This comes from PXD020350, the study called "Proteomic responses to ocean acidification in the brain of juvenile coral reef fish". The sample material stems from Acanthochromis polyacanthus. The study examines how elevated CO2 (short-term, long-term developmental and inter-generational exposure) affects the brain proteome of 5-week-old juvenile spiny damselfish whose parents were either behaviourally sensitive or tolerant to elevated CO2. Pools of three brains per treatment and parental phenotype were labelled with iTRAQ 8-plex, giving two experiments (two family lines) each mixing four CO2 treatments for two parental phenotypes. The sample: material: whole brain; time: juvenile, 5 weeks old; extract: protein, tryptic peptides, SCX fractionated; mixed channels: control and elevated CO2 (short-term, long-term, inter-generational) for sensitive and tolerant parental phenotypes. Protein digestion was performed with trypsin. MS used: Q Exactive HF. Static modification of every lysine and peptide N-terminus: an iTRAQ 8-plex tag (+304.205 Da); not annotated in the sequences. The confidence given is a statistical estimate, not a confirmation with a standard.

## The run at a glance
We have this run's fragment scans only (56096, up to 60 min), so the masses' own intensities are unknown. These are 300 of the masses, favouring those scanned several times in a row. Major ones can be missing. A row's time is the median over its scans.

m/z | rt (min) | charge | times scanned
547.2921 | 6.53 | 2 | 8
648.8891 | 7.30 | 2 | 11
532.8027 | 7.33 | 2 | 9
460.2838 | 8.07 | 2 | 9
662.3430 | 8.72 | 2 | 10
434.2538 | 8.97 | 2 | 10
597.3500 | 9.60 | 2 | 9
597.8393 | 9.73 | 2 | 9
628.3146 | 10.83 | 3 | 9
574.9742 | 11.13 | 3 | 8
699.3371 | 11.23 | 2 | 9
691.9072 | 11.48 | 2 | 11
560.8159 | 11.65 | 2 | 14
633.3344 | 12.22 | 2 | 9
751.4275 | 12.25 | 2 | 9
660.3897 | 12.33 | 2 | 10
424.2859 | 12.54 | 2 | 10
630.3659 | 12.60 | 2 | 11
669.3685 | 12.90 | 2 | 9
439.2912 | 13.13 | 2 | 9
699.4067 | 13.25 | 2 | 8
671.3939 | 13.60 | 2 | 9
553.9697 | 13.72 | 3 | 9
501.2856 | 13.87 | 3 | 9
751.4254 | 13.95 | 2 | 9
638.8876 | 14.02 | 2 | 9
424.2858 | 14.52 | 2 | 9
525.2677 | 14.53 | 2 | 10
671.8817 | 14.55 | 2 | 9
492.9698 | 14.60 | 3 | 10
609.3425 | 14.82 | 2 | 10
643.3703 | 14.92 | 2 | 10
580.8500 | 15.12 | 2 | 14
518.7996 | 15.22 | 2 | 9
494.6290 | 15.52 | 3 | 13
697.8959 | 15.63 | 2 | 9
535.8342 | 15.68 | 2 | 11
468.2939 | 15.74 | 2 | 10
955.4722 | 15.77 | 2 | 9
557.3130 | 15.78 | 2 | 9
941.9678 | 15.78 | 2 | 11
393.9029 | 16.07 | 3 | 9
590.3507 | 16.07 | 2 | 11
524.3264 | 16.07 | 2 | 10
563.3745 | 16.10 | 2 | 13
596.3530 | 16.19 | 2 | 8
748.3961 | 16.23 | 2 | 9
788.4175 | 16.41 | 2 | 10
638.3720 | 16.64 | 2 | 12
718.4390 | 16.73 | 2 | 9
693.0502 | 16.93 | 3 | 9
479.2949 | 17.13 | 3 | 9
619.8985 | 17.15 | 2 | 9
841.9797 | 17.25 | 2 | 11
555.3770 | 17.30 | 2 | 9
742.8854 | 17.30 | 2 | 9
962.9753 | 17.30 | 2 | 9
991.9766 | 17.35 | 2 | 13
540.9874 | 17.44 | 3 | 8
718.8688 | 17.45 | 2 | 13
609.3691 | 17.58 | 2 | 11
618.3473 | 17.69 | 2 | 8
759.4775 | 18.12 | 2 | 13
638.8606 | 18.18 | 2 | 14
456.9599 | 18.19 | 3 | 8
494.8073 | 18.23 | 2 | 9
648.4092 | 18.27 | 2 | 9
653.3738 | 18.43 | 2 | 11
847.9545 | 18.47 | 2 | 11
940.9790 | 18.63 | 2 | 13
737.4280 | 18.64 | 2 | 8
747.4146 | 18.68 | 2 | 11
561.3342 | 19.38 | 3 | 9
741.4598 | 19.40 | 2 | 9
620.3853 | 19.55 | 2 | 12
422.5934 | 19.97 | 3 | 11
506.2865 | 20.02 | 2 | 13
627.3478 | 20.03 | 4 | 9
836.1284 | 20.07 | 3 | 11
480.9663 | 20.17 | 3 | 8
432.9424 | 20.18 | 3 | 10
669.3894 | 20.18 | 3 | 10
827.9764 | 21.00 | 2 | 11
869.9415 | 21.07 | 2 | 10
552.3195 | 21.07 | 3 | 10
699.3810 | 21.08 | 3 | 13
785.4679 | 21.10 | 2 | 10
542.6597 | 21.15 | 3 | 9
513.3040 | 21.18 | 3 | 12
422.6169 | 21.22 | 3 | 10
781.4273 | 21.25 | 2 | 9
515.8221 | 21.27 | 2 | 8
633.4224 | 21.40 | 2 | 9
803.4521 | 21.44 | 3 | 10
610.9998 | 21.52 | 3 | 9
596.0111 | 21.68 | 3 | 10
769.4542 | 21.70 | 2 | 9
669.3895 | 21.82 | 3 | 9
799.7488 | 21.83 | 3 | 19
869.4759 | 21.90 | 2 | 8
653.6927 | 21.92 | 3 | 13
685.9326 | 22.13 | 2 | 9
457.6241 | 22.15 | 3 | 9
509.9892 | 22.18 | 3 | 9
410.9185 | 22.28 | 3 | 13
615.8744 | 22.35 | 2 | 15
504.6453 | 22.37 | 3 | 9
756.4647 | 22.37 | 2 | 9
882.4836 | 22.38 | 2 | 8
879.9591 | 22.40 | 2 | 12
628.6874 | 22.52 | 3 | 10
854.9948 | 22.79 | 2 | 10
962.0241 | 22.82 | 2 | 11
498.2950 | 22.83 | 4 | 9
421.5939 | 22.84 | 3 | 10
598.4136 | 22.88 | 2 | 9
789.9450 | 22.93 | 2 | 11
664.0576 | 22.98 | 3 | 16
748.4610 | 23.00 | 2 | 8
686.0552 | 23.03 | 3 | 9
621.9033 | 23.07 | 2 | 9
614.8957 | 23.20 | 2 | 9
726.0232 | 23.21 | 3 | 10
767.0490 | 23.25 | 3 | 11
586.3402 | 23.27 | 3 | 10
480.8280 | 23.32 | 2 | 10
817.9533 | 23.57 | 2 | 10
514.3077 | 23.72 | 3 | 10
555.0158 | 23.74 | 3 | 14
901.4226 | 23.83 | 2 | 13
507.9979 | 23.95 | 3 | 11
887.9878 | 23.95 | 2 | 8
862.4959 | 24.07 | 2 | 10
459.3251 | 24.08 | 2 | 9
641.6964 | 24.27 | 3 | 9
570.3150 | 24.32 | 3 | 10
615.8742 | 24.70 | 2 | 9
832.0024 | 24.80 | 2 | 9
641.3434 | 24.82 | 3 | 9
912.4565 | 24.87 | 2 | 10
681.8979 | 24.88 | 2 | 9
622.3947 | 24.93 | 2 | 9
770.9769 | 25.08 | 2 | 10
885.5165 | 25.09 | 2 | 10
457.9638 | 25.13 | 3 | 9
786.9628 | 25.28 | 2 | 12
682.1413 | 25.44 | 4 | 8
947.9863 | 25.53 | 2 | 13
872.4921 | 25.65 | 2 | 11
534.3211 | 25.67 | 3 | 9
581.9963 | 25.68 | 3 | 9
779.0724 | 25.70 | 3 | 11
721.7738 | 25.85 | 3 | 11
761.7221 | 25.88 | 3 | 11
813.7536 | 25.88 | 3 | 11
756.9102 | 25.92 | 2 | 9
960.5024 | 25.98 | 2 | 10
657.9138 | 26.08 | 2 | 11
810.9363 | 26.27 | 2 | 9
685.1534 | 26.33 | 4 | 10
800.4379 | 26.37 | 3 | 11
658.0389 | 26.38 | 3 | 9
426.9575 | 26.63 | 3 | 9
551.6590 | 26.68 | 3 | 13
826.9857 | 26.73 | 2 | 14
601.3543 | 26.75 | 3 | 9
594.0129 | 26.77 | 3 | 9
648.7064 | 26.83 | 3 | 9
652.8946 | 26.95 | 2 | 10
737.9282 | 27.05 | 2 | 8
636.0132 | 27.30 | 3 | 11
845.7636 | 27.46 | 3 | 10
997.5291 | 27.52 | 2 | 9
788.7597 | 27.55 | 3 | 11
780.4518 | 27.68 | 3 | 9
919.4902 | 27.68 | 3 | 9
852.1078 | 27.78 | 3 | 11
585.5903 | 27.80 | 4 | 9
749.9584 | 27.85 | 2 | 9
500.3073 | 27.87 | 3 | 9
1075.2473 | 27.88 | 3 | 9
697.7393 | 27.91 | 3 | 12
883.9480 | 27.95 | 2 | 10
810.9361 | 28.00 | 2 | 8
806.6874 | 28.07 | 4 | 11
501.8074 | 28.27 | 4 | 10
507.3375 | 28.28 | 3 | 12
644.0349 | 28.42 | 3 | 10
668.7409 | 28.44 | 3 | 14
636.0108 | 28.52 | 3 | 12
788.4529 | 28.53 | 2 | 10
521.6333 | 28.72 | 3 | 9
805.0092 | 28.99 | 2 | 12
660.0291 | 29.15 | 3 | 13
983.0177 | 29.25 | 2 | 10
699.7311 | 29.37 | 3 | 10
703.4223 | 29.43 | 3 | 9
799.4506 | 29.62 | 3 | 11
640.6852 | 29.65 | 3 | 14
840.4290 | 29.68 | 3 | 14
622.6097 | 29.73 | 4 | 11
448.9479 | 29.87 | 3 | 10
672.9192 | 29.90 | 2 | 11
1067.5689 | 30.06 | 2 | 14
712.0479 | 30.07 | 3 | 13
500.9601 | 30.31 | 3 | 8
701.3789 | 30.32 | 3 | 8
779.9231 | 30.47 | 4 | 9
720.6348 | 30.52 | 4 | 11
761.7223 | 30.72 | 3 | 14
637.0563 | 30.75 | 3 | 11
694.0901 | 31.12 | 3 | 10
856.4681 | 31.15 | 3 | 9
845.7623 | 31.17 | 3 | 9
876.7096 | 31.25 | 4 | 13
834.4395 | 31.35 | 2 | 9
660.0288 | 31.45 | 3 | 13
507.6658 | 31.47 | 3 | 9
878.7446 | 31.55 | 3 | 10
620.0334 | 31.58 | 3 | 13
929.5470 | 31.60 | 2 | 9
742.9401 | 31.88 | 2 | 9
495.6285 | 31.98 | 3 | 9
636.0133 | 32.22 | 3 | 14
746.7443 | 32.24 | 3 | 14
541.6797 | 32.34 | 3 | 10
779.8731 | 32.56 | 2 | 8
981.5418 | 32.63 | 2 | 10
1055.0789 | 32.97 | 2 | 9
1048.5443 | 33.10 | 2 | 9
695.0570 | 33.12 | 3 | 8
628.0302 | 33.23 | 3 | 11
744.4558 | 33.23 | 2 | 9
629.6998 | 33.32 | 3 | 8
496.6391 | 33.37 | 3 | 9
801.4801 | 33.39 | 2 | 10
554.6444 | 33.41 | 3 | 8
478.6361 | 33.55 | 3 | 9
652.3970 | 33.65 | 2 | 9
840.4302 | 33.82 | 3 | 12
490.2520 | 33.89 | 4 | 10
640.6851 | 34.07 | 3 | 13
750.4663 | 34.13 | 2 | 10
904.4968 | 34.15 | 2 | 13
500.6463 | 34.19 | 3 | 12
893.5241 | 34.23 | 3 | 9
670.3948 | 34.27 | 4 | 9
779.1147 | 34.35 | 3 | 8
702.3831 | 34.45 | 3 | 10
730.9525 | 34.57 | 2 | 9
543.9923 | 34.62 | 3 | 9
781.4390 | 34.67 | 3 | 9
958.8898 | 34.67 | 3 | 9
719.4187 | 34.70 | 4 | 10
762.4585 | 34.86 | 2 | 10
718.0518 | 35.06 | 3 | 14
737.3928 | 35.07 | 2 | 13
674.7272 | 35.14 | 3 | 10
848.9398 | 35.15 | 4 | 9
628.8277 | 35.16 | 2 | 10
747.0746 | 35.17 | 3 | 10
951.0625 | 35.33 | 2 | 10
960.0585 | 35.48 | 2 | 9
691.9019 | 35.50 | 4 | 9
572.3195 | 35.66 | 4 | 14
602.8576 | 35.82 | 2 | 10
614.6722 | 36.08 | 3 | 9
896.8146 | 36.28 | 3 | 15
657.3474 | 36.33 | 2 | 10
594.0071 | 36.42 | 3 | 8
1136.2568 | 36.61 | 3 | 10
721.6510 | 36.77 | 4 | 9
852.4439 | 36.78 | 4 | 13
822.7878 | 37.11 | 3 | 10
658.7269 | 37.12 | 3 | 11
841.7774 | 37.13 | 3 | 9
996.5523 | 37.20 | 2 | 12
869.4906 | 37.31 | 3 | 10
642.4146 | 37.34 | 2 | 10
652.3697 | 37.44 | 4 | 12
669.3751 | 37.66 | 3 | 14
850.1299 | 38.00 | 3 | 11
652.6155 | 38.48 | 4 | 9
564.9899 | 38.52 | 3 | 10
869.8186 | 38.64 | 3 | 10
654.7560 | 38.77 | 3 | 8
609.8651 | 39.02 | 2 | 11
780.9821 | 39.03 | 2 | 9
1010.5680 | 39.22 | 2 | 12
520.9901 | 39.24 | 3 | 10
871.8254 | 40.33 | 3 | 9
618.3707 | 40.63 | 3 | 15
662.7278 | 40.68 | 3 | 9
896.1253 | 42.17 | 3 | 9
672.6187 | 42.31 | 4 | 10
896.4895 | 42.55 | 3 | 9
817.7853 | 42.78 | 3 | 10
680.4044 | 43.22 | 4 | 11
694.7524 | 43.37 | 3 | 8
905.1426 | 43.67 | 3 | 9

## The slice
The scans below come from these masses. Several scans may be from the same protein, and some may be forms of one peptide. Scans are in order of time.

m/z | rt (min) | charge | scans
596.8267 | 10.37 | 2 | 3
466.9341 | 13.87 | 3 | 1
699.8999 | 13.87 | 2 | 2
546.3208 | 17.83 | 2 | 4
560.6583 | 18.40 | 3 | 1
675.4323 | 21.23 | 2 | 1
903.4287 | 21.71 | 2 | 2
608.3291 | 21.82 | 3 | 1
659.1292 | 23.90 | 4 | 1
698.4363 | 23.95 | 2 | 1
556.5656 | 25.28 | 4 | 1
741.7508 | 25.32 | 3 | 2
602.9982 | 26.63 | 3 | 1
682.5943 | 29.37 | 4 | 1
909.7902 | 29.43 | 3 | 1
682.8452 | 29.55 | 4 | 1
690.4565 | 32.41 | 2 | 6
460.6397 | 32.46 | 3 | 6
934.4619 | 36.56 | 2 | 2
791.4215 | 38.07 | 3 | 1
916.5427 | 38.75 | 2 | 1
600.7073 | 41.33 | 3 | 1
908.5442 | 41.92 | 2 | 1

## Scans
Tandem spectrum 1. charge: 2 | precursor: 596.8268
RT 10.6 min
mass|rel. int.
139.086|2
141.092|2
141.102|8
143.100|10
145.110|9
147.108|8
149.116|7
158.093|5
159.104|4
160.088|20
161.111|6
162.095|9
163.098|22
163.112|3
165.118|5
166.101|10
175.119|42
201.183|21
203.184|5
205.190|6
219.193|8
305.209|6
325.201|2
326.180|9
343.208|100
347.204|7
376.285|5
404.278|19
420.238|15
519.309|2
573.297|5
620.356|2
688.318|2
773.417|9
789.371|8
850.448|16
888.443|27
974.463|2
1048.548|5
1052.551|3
Ranking:
1. VTTEDPAR [0.90]
Peaks accounted for: 343.208: y3, 175.119: y1, 404.278: b1, 850.448: b5, 326.180: y3-NH3, 789.371: y7, 305.209: cleaved tag, 376.285: a1, 158.093: y1-NH3, 688.318: y6
Likely also present: DVTPEATR [z=2] - 347.204: y3, 519.309: b2, 573.297: y5, 620.356: b3, 773.417: y7

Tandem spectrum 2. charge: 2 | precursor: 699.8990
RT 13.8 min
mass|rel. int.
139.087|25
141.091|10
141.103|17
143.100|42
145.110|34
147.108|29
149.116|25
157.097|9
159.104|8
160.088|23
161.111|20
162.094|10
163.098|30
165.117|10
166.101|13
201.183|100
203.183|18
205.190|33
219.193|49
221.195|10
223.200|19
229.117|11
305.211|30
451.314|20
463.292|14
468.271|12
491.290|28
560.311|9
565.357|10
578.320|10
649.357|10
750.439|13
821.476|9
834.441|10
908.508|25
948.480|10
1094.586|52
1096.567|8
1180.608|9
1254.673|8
Ranking:
1. WSAGQNK [0.99]
Peaks accounted for: 305.211: cleaved tag, 491.290: b1, 908.508: y6, 451.314: y1, 463.292: a1, 750.439: y4, 834.441: b5, 578.320: b2, 565.357: y2, 948.480: b6, 649.357: b3, 821.476: y5, 560.311: b2-H2O

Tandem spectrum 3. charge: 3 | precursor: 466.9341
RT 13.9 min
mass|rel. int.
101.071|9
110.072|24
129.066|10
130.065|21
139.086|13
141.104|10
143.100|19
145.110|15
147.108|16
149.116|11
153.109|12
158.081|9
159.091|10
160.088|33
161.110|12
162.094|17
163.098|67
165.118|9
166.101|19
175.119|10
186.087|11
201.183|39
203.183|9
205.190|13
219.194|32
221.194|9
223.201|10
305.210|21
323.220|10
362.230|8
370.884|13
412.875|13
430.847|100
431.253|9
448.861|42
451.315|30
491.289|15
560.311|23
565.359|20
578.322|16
Same neutral mass as scan 2, in a different charge state and at about the same time. The peaks in common include scan 2's b1, b2, y1 and y2.
Ranking:
1. WSAGQNK [0.90]
Peaks accounted for: 451.315: y1, 560.311: b2-H2O, 565.359: y2, 578.322: b2, 491.289: b1, 159.091: W immonium, 101.071: Q immonium

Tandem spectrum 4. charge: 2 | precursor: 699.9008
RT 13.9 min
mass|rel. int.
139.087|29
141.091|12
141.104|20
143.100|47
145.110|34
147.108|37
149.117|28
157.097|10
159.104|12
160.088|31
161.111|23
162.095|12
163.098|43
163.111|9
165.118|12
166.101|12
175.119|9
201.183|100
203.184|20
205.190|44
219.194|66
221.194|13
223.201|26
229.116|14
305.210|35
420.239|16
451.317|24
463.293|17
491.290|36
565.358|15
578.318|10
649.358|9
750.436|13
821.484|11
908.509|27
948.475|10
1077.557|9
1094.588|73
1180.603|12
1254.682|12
Same precursor as scan 2 and at about the same time. Recurring here: scan 2's b2, b3, b6, y1, y2, y4, y5 and y6.
Ranking:
1. WSAGQNK [0.99]
Peaks accounted for: 491.290: b1, 305.210: cleaved tag, 908.509: y6, 451.317: y1, 463.293: a1, 565.358: y2, 750.436: y4, 821.484: y5, 578.318: b2, 948.475: b6, 649.358: b3

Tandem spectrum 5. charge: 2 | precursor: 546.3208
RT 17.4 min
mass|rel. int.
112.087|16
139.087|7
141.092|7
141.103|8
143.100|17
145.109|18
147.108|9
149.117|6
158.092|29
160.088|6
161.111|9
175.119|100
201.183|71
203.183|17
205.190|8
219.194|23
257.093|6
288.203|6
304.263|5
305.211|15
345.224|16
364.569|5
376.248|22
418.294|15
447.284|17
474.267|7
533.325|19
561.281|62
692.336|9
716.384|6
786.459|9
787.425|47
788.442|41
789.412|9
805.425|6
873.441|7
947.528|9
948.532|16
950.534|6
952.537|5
Ranking:
1. ALEEGLR [0.80]
2. none of these [0.20]
Peaks accounted for: 175.119: y1, 158.092: y1-NH3, 376.248: b1, 112.087: R-NH3 immonium, 345.224: y3, 305.211: cleaved tag, 474.267: y4, 288.203: y2

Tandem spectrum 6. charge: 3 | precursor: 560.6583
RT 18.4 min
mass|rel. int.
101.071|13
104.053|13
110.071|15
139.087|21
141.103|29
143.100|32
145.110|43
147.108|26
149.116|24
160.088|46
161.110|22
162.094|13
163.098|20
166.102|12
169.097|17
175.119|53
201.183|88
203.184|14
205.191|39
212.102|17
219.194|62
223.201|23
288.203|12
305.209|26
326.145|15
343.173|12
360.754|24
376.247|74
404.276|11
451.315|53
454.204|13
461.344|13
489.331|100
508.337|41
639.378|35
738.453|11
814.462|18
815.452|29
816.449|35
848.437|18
Ranking:
1. AIPNNQVMGK [0.90]
Peaks accounted for: 489.331: b2, 376.247: b1, 451.315: y1, 508.337: y2, 639.378: y3, 305.209: cleaved tag, 814.462: b5, 326.145: internal-PNN, 454.204: internal-PNNQ, 101.071: Q immonium, 104.053: M immonium, 738.453: y4

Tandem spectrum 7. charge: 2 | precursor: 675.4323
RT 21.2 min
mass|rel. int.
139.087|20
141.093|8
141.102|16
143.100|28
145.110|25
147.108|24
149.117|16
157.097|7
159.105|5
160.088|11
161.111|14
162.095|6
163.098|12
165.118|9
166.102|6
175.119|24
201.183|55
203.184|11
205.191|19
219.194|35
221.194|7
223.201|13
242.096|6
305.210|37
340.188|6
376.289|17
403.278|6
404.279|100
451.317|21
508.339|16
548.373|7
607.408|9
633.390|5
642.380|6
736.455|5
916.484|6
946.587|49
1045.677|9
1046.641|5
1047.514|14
Ranking:
1. VPLEVGK [0.99]
Peaks accounted for: 404.279: b1, 946.587: y6, 305.210: cleaved tag, 451.317: y1, 376.289: a1, 508.339: y2, 607.408: y3, 340.188: internal-PLE, 736.455: y4

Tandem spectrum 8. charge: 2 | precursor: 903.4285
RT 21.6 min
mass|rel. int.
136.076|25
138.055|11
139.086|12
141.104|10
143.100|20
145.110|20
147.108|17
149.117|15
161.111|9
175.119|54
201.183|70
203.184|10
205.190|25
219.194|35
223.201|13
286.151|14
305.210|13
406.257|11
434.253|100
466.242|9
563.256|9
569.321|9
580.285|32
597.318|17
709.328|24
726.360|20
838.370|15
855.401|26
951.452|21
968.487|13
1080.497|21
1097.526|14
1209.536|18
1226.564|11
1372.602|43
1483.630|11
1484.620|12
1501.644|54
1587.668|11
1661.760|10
Ranking:
1. EYEELEENYQR [0.99]
Peaks accounted for: 434.253: b1, 175.119: y1, 1372.602: y10, 580.285: y4, 855.401: b4, 136.076: Y immonium, 709.328: y5, 951.452: y7, 1080.497: y8, 726.360: b3, 1209.536: y9, 597.318: b2, 838.370: y6, 286.151: y2-NH3, 1097.526: b6, 968.487: b5, 305.210: cleaved tag, 1226.564: b7, 406.257: a1, 569.321: a2, 563.256: y4-NH3, 466.242: y3

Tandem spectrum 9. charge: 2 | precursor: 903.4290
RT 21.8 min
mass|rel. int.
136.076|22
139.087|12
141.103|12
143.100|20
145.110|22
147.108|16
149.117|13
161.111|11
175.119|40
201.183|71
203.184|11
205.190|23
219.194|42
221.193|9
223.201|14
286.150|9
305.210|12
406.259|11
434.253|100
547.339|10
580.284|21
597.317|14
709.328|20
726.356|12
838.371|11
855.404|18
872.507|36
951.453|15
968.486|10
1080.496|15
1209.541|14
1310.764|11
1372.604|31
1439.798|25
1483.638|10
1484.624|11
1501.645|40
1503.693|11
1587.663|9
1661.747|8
Same precursor as scan 8 and at about the same time. The peaks in common include that scan's y1, y4, y5, y6, y7, y8, y9 and y10.
Ranking:
1. EYEELEENYQR [0.99]
Peaks accounted for: 434.253: b1, 175.119: y1, 1372.604: y10, 136.076: Y immonium, 580.284: y4, 709.328: y5, 855.404: b4, 951.453: y7, 1080.496: y8, 1209.541: y9, 597.317: b2, 305.210: cleaved tag, 726.356: b3, 1503.693: b9, 838.371: y6, 406.259: a1, 968.486: b5, 286.150: y2-NH3

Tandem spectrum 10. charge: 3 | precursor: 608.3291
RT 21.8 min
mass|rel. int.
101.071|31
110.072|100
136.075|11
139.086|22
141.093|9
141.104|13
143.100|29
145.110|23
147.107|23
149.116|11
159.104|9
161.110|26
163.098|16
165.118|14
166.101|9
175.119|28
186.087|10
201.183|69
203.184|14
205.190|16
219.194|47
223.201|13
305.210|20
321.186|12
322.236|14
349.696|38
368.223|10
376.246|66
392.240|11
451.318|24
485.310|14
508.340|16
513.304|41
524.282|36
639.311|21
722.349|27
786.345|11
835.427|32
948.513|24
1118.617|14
Ranking:
1. AHQGLLLM[Oxidation]DTTFR [0.99]
Peaks accounted for: 110.072: H immonium, 376.246: b1, 513.304: b2, 349.696: b4^2, 524.282: y4, 835.427: y7-CH4SO, 101.071: Q immonium, 175.119: y1, 722.349: y6-CH4SO, 948.513: y8-CH4SO, 639.311: y5, 305.210: cleaved tag, 485.310: a2, 1118.617: y10-CH4SO, 321.186: b3^2, 786.345: y6

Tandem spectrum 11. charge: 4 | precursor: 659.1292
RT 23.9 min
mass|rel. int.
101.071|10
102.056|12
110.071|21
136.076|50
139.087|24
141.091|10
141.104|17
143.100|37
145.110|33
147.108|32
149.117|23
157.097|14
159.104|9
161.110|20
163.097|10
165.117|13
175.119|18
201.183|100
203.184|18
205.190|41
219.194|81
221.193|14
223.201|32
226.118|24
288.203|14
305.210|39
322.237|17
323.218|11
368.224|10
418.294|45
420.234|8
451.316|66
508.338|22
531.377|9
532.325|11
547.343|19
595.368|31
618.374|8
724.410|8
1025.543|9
Ranking:
1. INEKPQIISDYESGK [0.90]
Peaks accounted for: 451.316: y1, 136.076: Y immonium, 418.294: b1, 305.210: cleaved tag, 595.368: y3, 508.338: y2, 547.343: b4^2, 102.056: E immonium, 101.071: Q immonium, 724.410: y4

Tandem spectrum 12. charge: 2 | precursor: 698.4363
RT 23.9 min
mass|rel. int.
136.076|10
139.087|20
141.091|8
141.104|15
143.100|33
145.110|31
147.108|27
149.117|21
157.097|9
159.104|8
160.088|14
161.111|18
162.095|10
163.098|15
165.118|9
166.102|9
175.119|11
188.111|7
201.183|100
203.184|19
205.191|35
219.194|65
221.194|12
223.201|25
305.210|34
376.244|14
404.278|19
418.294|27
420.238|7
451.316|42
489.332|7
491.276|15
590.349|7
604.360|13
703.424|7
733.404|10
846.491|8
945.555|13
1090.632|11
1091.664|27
Ranking:
1. LADELVK [0.90]
Peaks accounted for: 451.316: y1, 305.210: cleaved tag, 418.294: b1, 945.555: b6, 604.360: b3, 733.404: b4, 846.491: b5, 489.332: b2

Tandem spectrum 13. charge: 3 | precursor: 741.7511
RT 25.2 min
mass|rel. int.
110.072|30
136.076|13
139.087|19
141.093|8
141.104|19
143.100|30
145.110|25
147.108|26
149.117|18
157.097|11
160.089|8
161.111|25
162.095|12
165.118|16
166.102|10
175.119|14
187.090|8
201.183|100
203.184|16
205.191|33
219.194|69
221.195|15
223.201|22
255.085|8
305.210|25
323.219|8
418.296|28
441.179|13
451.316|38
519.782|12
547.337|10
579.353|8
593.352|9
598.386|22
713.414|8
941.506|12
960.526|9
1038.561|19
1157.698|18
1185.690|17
Ranking:
1. IEGRPGASLPPMDFK [0.99]
Peaks accounted for: 451.316: y1, 418.296: b1, 305.210: cleaved tag, 598.386: y2, 1038.561: y6, 1157.698: a9, 1185.690: b9, 441.179: internal-PPMD, 941.506: y5, 519.782: y6^2, 547.337: b2, 593.352: b9^2, 713.414: y3

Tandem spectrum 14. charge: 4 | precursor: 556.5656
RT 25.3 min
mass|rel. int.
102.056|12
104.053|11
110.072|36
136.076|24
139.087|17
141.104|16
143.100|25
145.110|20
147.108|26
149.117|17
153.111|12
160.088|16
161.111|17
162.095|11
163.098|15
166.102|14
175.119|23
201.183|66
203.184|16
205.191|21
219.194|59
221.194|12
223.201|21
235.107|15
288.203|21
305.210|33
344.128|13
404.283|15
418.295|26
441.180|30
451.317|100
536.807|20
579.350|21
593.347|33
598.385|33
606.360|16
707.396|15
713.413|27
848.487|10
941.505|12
The same neutral mass as scan 13, in a different charge state and at about the same time. Recurring here: that scan's b1, b9^2, y1, y2, y3 and y5.
Ranking:
1. IEGRPGASLPPMDFK [0.99]
Peaks accounted for: 451.317: y1, 593.347: b9^2, 305.210: cleaved tag, 598.385: y2, 441.180: internal-PPMD, 713.413: y3, 418.295: b1, 536.807: b8^2, 344.128: internal-PMD, 102.056: E immonium, 941.505: y5, 104.053: M immonium

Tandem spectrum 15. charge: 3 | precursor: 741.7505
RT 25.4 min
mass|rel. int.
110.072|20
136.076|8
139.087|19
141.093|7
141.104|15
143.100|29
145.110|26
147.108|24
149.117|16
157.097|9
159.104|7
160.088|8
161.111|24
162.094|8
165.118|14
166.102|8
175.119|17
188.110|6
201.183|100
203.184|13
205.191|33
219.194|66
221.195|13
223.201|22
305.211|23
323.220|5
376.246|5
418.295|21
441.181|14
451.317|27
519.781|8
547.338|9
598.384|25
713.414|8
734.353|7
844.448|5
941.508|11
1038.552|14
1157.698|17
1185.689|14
Same precursor as scan 13 and at about the same time. Recurring here: scan 13's b2, b9, y1, y2, y3, y5, y6 and y6^2.
Ranking:
1. IEGRPGASLPPMDFK [0.99]
Peaks accounted for: 451.317: y1, 598.384: y2, 305.211: cleaved tag, 418.295: b1, 1157.698: a9, 1185.689: b9, 1038.552: y6, 941.508: y5, 547.338: b2, 519.781: y6^2, 713.414: y3, 844.448: y4

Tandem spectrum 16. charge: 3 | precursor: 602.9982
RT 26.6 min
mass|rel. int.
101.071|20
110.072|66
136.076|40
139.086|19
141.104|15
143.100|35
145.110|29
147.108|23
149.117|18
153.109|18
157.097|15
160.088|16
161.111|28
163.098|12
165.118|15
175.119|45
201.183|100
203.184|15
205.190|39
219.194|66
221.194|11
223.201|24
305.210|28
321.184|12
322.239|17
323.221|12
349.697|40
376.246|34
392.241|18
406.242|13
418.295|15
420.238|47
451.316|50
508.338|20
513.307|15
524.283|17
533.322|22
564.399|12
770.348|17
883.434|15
Compared with scan 10, this peptide measures about 15.99 Da lighter. Recurring here: scan 10's b1, b2, b3^2, b4^2, y1 and y4. Moved by the same mass: scan 10's y6 to 770.348.
Ranking:
1. AHQGLLLMDTTFR [0.99]
Peaks accounted for: 110.072: H immonium, 175.119: y1, 349.697: b4^2, 376.246: b1, 305.210: cleaved tag, 101.071: Q immonium, 524.283: y4, 770.348: y6, 513.307: b2, 883.434: y7, 406.242: b5^2, 321.184: b3^2

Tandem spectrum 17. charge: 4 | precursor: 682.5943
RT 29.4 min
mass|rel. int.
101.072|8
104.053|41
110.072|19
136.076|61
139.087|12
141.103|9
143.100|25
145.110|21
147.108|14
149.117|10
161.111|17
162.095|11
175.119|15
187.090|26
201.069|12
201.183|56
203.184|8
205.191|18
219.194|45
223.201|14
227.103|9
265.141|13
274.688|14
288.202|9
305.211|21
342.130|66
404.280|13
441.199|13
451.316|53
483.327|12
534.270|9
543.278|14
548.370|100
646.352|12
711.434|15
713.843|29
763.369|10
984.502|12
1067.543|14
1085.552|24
Ranking:
1. AAHGDDITPEDVMSAAMYPK [0.90]
Peaks accounted for: 548.370: y2, 342.130: internal-PED, 136.076: Y immonium, 451.316: y1, 104.053: M immonium, 713.843: b11^2, 1085.552: b8, 305.211: cleaved tag, 110.072: H immonium, 711.434: y3, 543.278: b8^2, 274.688: y2^2, 1067.543: b8-H2O, 441.199: internal-PEDV, 984.502: b7, 763.369: b12^2, 534.270: b8-H2O^2, 227.103: internal-PE

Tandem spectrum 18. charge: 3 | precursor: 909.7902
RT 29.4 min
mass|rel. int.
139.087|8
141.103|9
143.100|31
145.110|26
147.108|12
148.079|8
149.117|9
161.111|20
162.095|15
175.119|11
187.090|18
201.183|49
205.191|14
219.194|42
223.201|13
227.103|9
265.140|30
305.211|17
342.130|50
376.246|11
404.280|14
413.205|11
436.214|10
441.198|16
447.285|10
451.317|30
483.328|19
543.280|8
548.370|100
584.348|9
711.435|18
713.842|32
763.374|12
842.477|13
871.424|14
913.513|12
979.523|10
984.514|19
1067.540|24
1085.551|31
The same neutral mass as scan 17, in a different charge state and at about the same time. Shared peaks include scan 17's b7, b8, b8^2, b11^2, b12^2, y1, y2 and y3.
Ranking:
1. AAHGDDITPEDVMSAAMYPK [0.99]
Peaks accounted for: 548.370: y2, 342.130: internal-PED, 713.842: b11^2, 1085.551: b8, 451.317: y1, 1067.540: b8-H2O, 984.514: b7, 711.435: y3, 305.211: cleaved tag, 441.198: internal-PEDV, 871.424: b6, 842.477: y4, 763.374: b12^2, 913.513: y5, 376.246: b1, 436.214: b6^2, 447.285: b2, 227.103: internal-PE, 584.348: b3, 543.280: b8^2

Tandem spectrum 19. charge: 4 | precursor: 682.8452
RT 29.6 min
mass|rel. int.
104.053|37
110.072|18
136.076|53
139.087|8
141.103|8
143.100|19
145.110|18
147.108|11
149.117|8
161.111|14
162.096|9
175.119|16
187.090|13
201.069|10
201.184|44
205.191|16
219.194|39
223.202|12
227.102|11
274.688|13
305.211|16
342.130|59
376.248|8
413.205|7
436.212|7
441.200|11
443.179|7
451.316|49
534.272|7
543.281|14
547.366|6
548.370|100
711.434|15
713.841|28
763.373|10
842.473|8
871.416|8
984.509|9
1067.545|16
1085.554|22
Ranking:
1. AAHGDDITPEDVMSAAMYPK isolated at M+1 [0.99]
Peaks accounted for: 548.370: y2, 342.130: internal-PED, 136.076: Y immonium, 451.316: y1, 104.053: M immonium, 713.841: b11^2, 1085.554: b8, 110.072: H immonium, 305.211: cleaved tag, 1067.545: b8-H2O, 711.434: y3, 543.281: b8^2, 274.688: y2^2, 227.102: internal-PE, 441.200: internal-PEDV, 763.373: b12^2, 984.509: b7, 842.473: y4, 376.248: b1, 871.416: b6, 534.272: b8-H2O^2, 443.179: internal-TPED, 436.212: b6^2

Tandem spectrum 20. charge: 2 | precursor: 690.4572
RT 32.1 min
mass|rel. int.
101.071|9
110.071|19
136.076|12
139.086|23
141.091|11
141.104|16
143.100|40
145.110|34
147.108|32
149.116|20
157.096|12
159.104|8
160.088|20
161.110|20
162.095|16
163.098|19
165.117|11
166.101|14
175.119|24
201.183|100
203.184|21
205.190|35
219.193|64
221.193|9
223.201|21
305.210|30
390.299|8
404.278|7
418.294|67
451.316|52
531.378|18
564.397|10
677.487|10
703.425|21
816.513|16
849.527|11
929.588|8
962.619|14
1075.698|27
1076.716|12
Ranking:
1. LLGDLIK [0.95]
Peaks accounted for: 418.294: b1, 451.316: y1, 305.210: cleaved tag, 703.425: b4, 531.378: b2, 816.513: b5, 962.619: y6, 849.527: y5, 564.397: y2, 677.487: y3, 390.299: a1, 929.588: b6

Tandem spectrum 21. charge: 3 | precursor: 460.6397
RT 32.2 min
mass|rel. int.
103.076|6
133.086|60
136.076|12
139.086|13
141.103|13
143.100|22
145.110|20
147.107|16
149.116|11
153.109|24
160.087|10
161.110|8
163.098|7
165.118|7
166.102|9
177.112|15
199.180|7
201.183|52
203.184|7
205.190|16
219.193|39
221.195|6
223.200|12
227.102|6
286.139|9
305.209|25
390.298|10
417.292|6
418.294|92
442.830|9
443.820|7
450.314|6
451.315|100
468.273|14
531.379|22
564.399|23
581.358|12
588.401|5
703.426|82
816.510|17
The same neutral mass as scan 20, in a different charge state and at about the same time. The peaks in common include scan 20's b1, b2, b4, b5, y1 and y2.
Ranking:
1. LLGDLIK [0.99]
Peaks accounted for: 451.315: y1, 418.294: b1, 703.426: b4, 305.209: cleaved tag, 564.399: y2, 531.379: b2, 816.510: b5, 390.298: a1, 286.139: internal-LGD, 588.401: b3

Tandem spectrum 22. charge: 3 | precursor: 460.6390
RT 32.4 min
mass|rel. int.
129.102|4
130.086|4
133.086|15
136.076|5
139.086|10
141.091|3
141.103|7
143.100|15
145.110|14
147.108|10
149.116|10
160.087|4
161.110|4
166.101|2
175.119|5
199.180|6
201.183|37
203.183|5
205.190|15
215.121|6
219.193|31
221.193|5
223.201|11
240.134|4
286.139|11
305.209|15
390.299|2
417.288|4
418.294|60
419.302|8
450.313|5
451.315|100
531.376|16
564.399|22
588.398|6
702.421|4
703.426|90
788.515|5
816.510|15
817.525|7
Same precursor as scan 21 and at about the same time. Recurring here: that scan's b1, b2, b3, b4, b5, y1 and y2.
Ranking:
1. LLGDLIK [0.99]
Peaks accounted for: 451.315: y1, 703.426: b4, 418.294: b1, 564.399: y2, 531.376: b2, 305.209: cleaved tag, 816.510: b5, 286.139: internal-LGD, 588.398: b3, 788.515: a5, 390.299: a1

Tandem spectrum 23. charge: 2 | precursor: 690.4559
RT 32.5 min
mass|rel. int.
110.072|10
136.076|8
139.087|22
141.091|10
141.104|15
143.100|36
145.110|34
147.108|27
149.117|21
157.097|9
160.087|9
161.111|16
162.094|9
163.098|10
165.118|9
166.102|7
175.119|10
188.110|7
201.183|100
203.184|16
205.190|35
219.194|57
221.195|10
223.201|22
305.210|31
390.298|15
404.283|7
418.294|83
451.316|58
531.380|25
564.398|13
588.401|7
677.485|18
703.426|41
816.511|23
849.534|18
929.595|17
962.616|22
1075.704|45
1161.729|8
Same neutral mass as scan 21, in a different charge state and at about the same time. Shared peaks include that scan's b1, b2, b3, b4, b5, y1 and y2.
Ranking:
1. LLGDLIK [0.99]
Peaks accounted for: 418.294: b1, 451.316: y1, 703.426: b4, 305.210: cleaved tag, 531.380: b2, 816.511: b5, 962.616: y6, 849.534: y5, 677.485: y3, 929.595: b6, 390.298: a1, 564.398: y2, 588.401: b3

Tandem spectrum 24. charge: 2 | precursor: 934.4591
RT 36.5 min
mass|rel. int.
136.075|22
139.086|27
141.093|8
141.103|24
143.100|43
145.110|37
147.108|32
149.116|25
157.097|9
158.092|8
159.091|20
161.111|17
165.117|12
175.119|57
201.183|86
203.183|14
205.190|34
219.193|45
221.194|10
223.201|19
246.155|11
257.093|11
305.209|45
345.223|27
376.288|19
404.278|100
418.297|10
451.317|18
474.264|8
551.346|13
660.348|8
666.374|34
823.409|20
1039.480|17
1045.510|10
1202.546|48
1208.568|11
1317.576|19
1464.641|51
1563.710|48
Ranking:
1. VFDYSEYWEVAR [0.99]
Peaks accounted for: 404.278: b1, 175.119: y1, 1464.641: y11, 1202.546: y9, 305.209: cleaved tag, 666.374: b3, 345.223: y3, 136.075: Y immonium, 159.091: W immonium, 823.409: y6, 376.288: a1, 1317.576: y10, 1039.480: y8, 551.346: b2, 1208.568: b7, 246.155: y2, 1045.510: b6, 660.348: y5, 158.092: y1-NH3, 474.264: y4

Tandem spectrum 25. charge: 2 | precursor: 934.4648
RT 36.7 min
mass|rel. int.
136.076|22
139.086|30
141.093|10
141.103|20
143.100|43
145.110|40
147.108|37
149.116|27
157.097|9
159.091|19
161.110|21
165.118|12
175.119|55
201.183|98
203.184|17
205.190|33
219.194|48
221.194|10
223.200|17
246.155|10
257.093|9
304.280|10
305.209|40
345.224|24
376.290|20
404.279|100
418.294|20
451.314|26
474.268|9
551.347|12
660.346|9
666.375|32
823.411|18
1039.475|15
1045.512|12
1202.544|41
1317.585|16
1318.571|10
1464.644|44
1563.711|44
The same precursor as scan 24 and at about the same time. The peaks in common include scan 24's y3, y4, y5, y6, y8, y9, y10 and y11.
Ranking:
1. VFDYSEYWEVAR [0.99]
Peaks accounted for: 404.279: b1, 175.119: y1, 1464.644: y11, 1202.544: y9, 305.209: cleaved tag, 666.375: b3, 345.224: y3, 136.076: Y immonium, 376.290: a1, 159.091: W immonium, 823.411: y6, 1317.585: y10, 1039.475: y8, 551.347: b2, 1045.512: b6, 246.155: y2, 474.268: y4, 660.346: y5

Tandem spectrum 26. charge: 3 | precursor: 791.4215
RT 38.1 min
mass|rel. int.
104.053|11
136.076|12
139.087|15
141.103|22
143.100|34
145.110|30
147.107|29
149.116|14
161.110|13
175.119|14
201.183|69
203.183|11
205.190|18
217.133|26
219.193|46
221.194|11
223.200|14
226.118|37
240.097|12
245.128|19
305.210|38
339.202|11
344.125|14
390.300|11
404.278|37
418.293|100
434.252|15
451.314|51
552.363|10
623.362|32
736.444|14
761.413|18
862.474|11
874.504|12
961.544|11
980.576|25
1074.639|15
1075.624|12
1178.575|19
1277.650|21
Ranking: unassigned

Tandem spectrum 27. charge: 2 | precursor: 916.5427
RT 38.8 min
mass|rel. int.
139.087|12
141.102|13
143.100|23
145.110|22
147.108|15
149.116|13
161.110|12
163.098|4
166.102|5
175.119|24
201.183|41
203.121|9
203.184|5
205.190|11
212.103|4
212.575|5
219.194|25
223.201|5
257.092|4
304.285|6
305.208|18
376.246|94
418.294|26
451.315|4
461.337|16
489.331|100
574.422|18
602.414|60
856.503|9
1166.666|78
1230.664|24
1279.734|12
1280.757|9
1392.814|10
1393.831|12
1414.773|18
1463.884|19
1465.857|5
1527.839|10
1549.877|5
Ranking:
1. ALIPNVPFQM[Oxidation]LLR [0.90]
Peaks accounted for: 489.331: b2, 376.246: b1, 1166.666: y10-CH4SO, 602.414: b3, 175.119: y1, 1230.664: y10, 1414.773: b10-NH3, 574.422: a3, 461.337: a2, 1527.839: b11-NH3, 856.503: y7-CH4SO, 212.103: internal-PN

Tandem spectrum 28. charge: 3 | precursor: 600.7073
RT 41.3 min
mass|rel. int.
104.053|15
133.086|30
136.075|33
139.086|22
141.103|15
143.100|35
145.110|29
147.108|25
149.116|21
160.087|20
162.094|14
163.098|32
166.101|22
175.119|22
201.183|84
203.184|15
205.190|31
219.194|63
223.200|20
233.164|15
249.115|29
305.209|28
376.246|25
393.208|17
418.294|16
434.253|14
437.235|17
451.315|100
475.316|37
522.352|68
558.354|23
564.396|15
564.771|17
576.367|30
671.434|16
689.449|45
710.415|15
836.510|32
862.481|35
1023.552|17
Ranking:
1. AVTLFLDTLAK [0.99]
Peaks accounted for: 451.315: y1, 522.352: y2, 689.449: b4, 475.316: b2, 836.510: b5, 576.367: b3, 305.209: cleaved tag, 376.246: b1, 558.354: b3-H2O, 671.434: b4-H2O

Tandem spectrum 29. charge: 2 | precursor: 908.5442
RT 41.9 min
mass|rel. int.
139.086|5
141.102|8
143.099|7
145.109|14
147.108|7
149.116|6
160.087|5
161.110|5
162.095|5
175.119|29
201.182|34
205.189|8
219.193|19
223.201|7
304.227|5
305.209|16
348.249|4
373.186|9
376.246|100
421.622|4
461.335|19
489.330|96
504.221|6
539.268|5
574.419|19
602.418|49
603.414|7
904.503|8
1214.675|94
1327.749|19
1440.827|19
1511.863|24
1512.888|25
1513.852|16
Relative to scan 27, the neutral mass is about 16.00 Da lighter. Shared peaks include scan 27's b1, b2, b3 and y1. Shifted by that mass: that scan's y10 to 1214.675.
Ranking:
1. ALIPNVPFQMLLR [0.90]
Peaks accounted for: 376.246: b1, 489.330: b2, 1214.675: y10, 602.418: b3, 175.119: y1, 1511.863: b11-NH3, 461.335: a2, 1440.827: y12, 574.419: a3, 1327.749: y11, 305.209: cleaved tag, 373.186: internal-PFQ, 904.503: y7, 348.249: a1

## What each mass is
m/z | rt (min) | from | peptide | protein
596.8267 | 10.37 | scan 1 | VTTEDPAR | Pyruvate carboxylase (A0A3Q1GTK0)
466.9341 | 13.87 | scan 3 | WSAGQNK | Endothelial differentiation-related factor 1 (A0A3Q1FFA6)
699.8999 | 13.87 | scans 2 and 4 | WSAGQNK | Endothelial differentiation-related factor 1 (A0A3Q1FFA6)
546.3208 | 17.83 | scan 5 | ALEEGLR (uncertain) | Pyruvate carboxylase (A0A3Q1GTK0), if the peptide is right
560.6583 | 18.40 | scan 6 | AIPNNQVMGK | Endothelial differentiation-related factor 1 (A0A3Q1FFA6)
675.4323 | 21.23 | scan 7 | VPLEVGK | Endothelial differentiation-related factor 1 (A0A3Q1FFA6)
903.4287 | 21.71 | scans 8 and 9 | EYEELEENYQR | Pyruvate carboxylase (A0A3Q1GTK0)
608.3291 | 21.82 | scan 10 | AHQGLLLM[Oxidation]DTTFR | Pyruvate carboxylase (A0A3Q1GTK0)
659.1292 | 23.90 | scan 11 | INEKPQIISDYESGK | Endothelial differentiation-related factor 1 (A0A3Q1FFA6)
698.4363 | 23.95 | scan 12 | LADELVK | Pyruvate carboxylase (A0A3Q1GTK0)
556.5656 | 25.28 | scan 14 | IEGRPGASLPPMDFK | Pyruvate carboxylase (A0A3Q1GTK0)
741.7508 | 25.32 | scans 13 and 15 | IEGRPGASLPPMDFK | Pyruvate carboxylase (A0A3Q1GTK0)
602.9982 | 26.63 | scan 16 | AHQGLLLMDTTFR | Pyruvate carboxylase (A0A3Q1GTK0)
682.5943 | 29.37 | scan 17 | AAHGDDITPEDVMSAAMYPK | Pyruvate carboxylase (A0A3Q1GTK0)
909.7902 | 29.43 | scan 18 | AAHGDDITPEDVMSAAMYPK | Pyruvate carboxylase (A0A3Q1GTK0)
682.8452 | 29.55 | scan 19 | AAHGDDITPEDVMSAAMYPK isolated at M+1 | Pyruvate carboxylase (A0A3Q1GTK0)
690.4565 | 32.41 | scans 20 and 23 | LLGDLIK | Pyruvate carboxylase (A0A3Q1GTK0)
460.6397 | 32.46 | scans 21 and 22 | LLGDLIK | Pyruvate carboxylase (A0A3Q1GTK0)
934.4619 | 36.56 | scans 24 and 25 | VFDYSEYWEVAR | Pyruvate carboxylase (A0A3Q1GTK0)
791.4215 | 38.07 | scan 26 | unknown | -
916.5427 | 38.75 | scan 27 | ALIPNVPFQM[Oxidation]LLR | Pyruvate carboxylase (A0A3Q1GTK0)
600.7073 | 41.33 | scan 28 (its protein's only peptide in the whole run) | AVTLFLDTLAK | DENN/MADD domain containing 4B (A0A3Q1FR71) (rests on one peptide)
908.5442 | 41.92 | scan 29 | ALIPNVPFQMLLR | Pyruvate carboxylase (A0A3Q1GTK0)

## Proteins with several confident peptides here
- Scans 1, 8, 9, 10, 12, 13, 14, 15, 16, 17, 18, 19, 20, 21, 22, 23, 24, 25, 27 and 29: 9 peptides of Pyruvate carboxylase (A0A3Q1GTK0). These scans cover residues 209-219, 378-385, 559-571, 632-644, 726-732, 831-842, 900-906, 974-988 and 996-1015 of its 1183 residues. Scan 5 may belong here too.
- Scans 2, 3, 4, 6, 7 and 11: 4 peptides of Endothelial differentiation-related factor 1 (A0A3Q1FFA6). These scans cover residues 44-50, 73-79 and 99-123 of its 148 residues.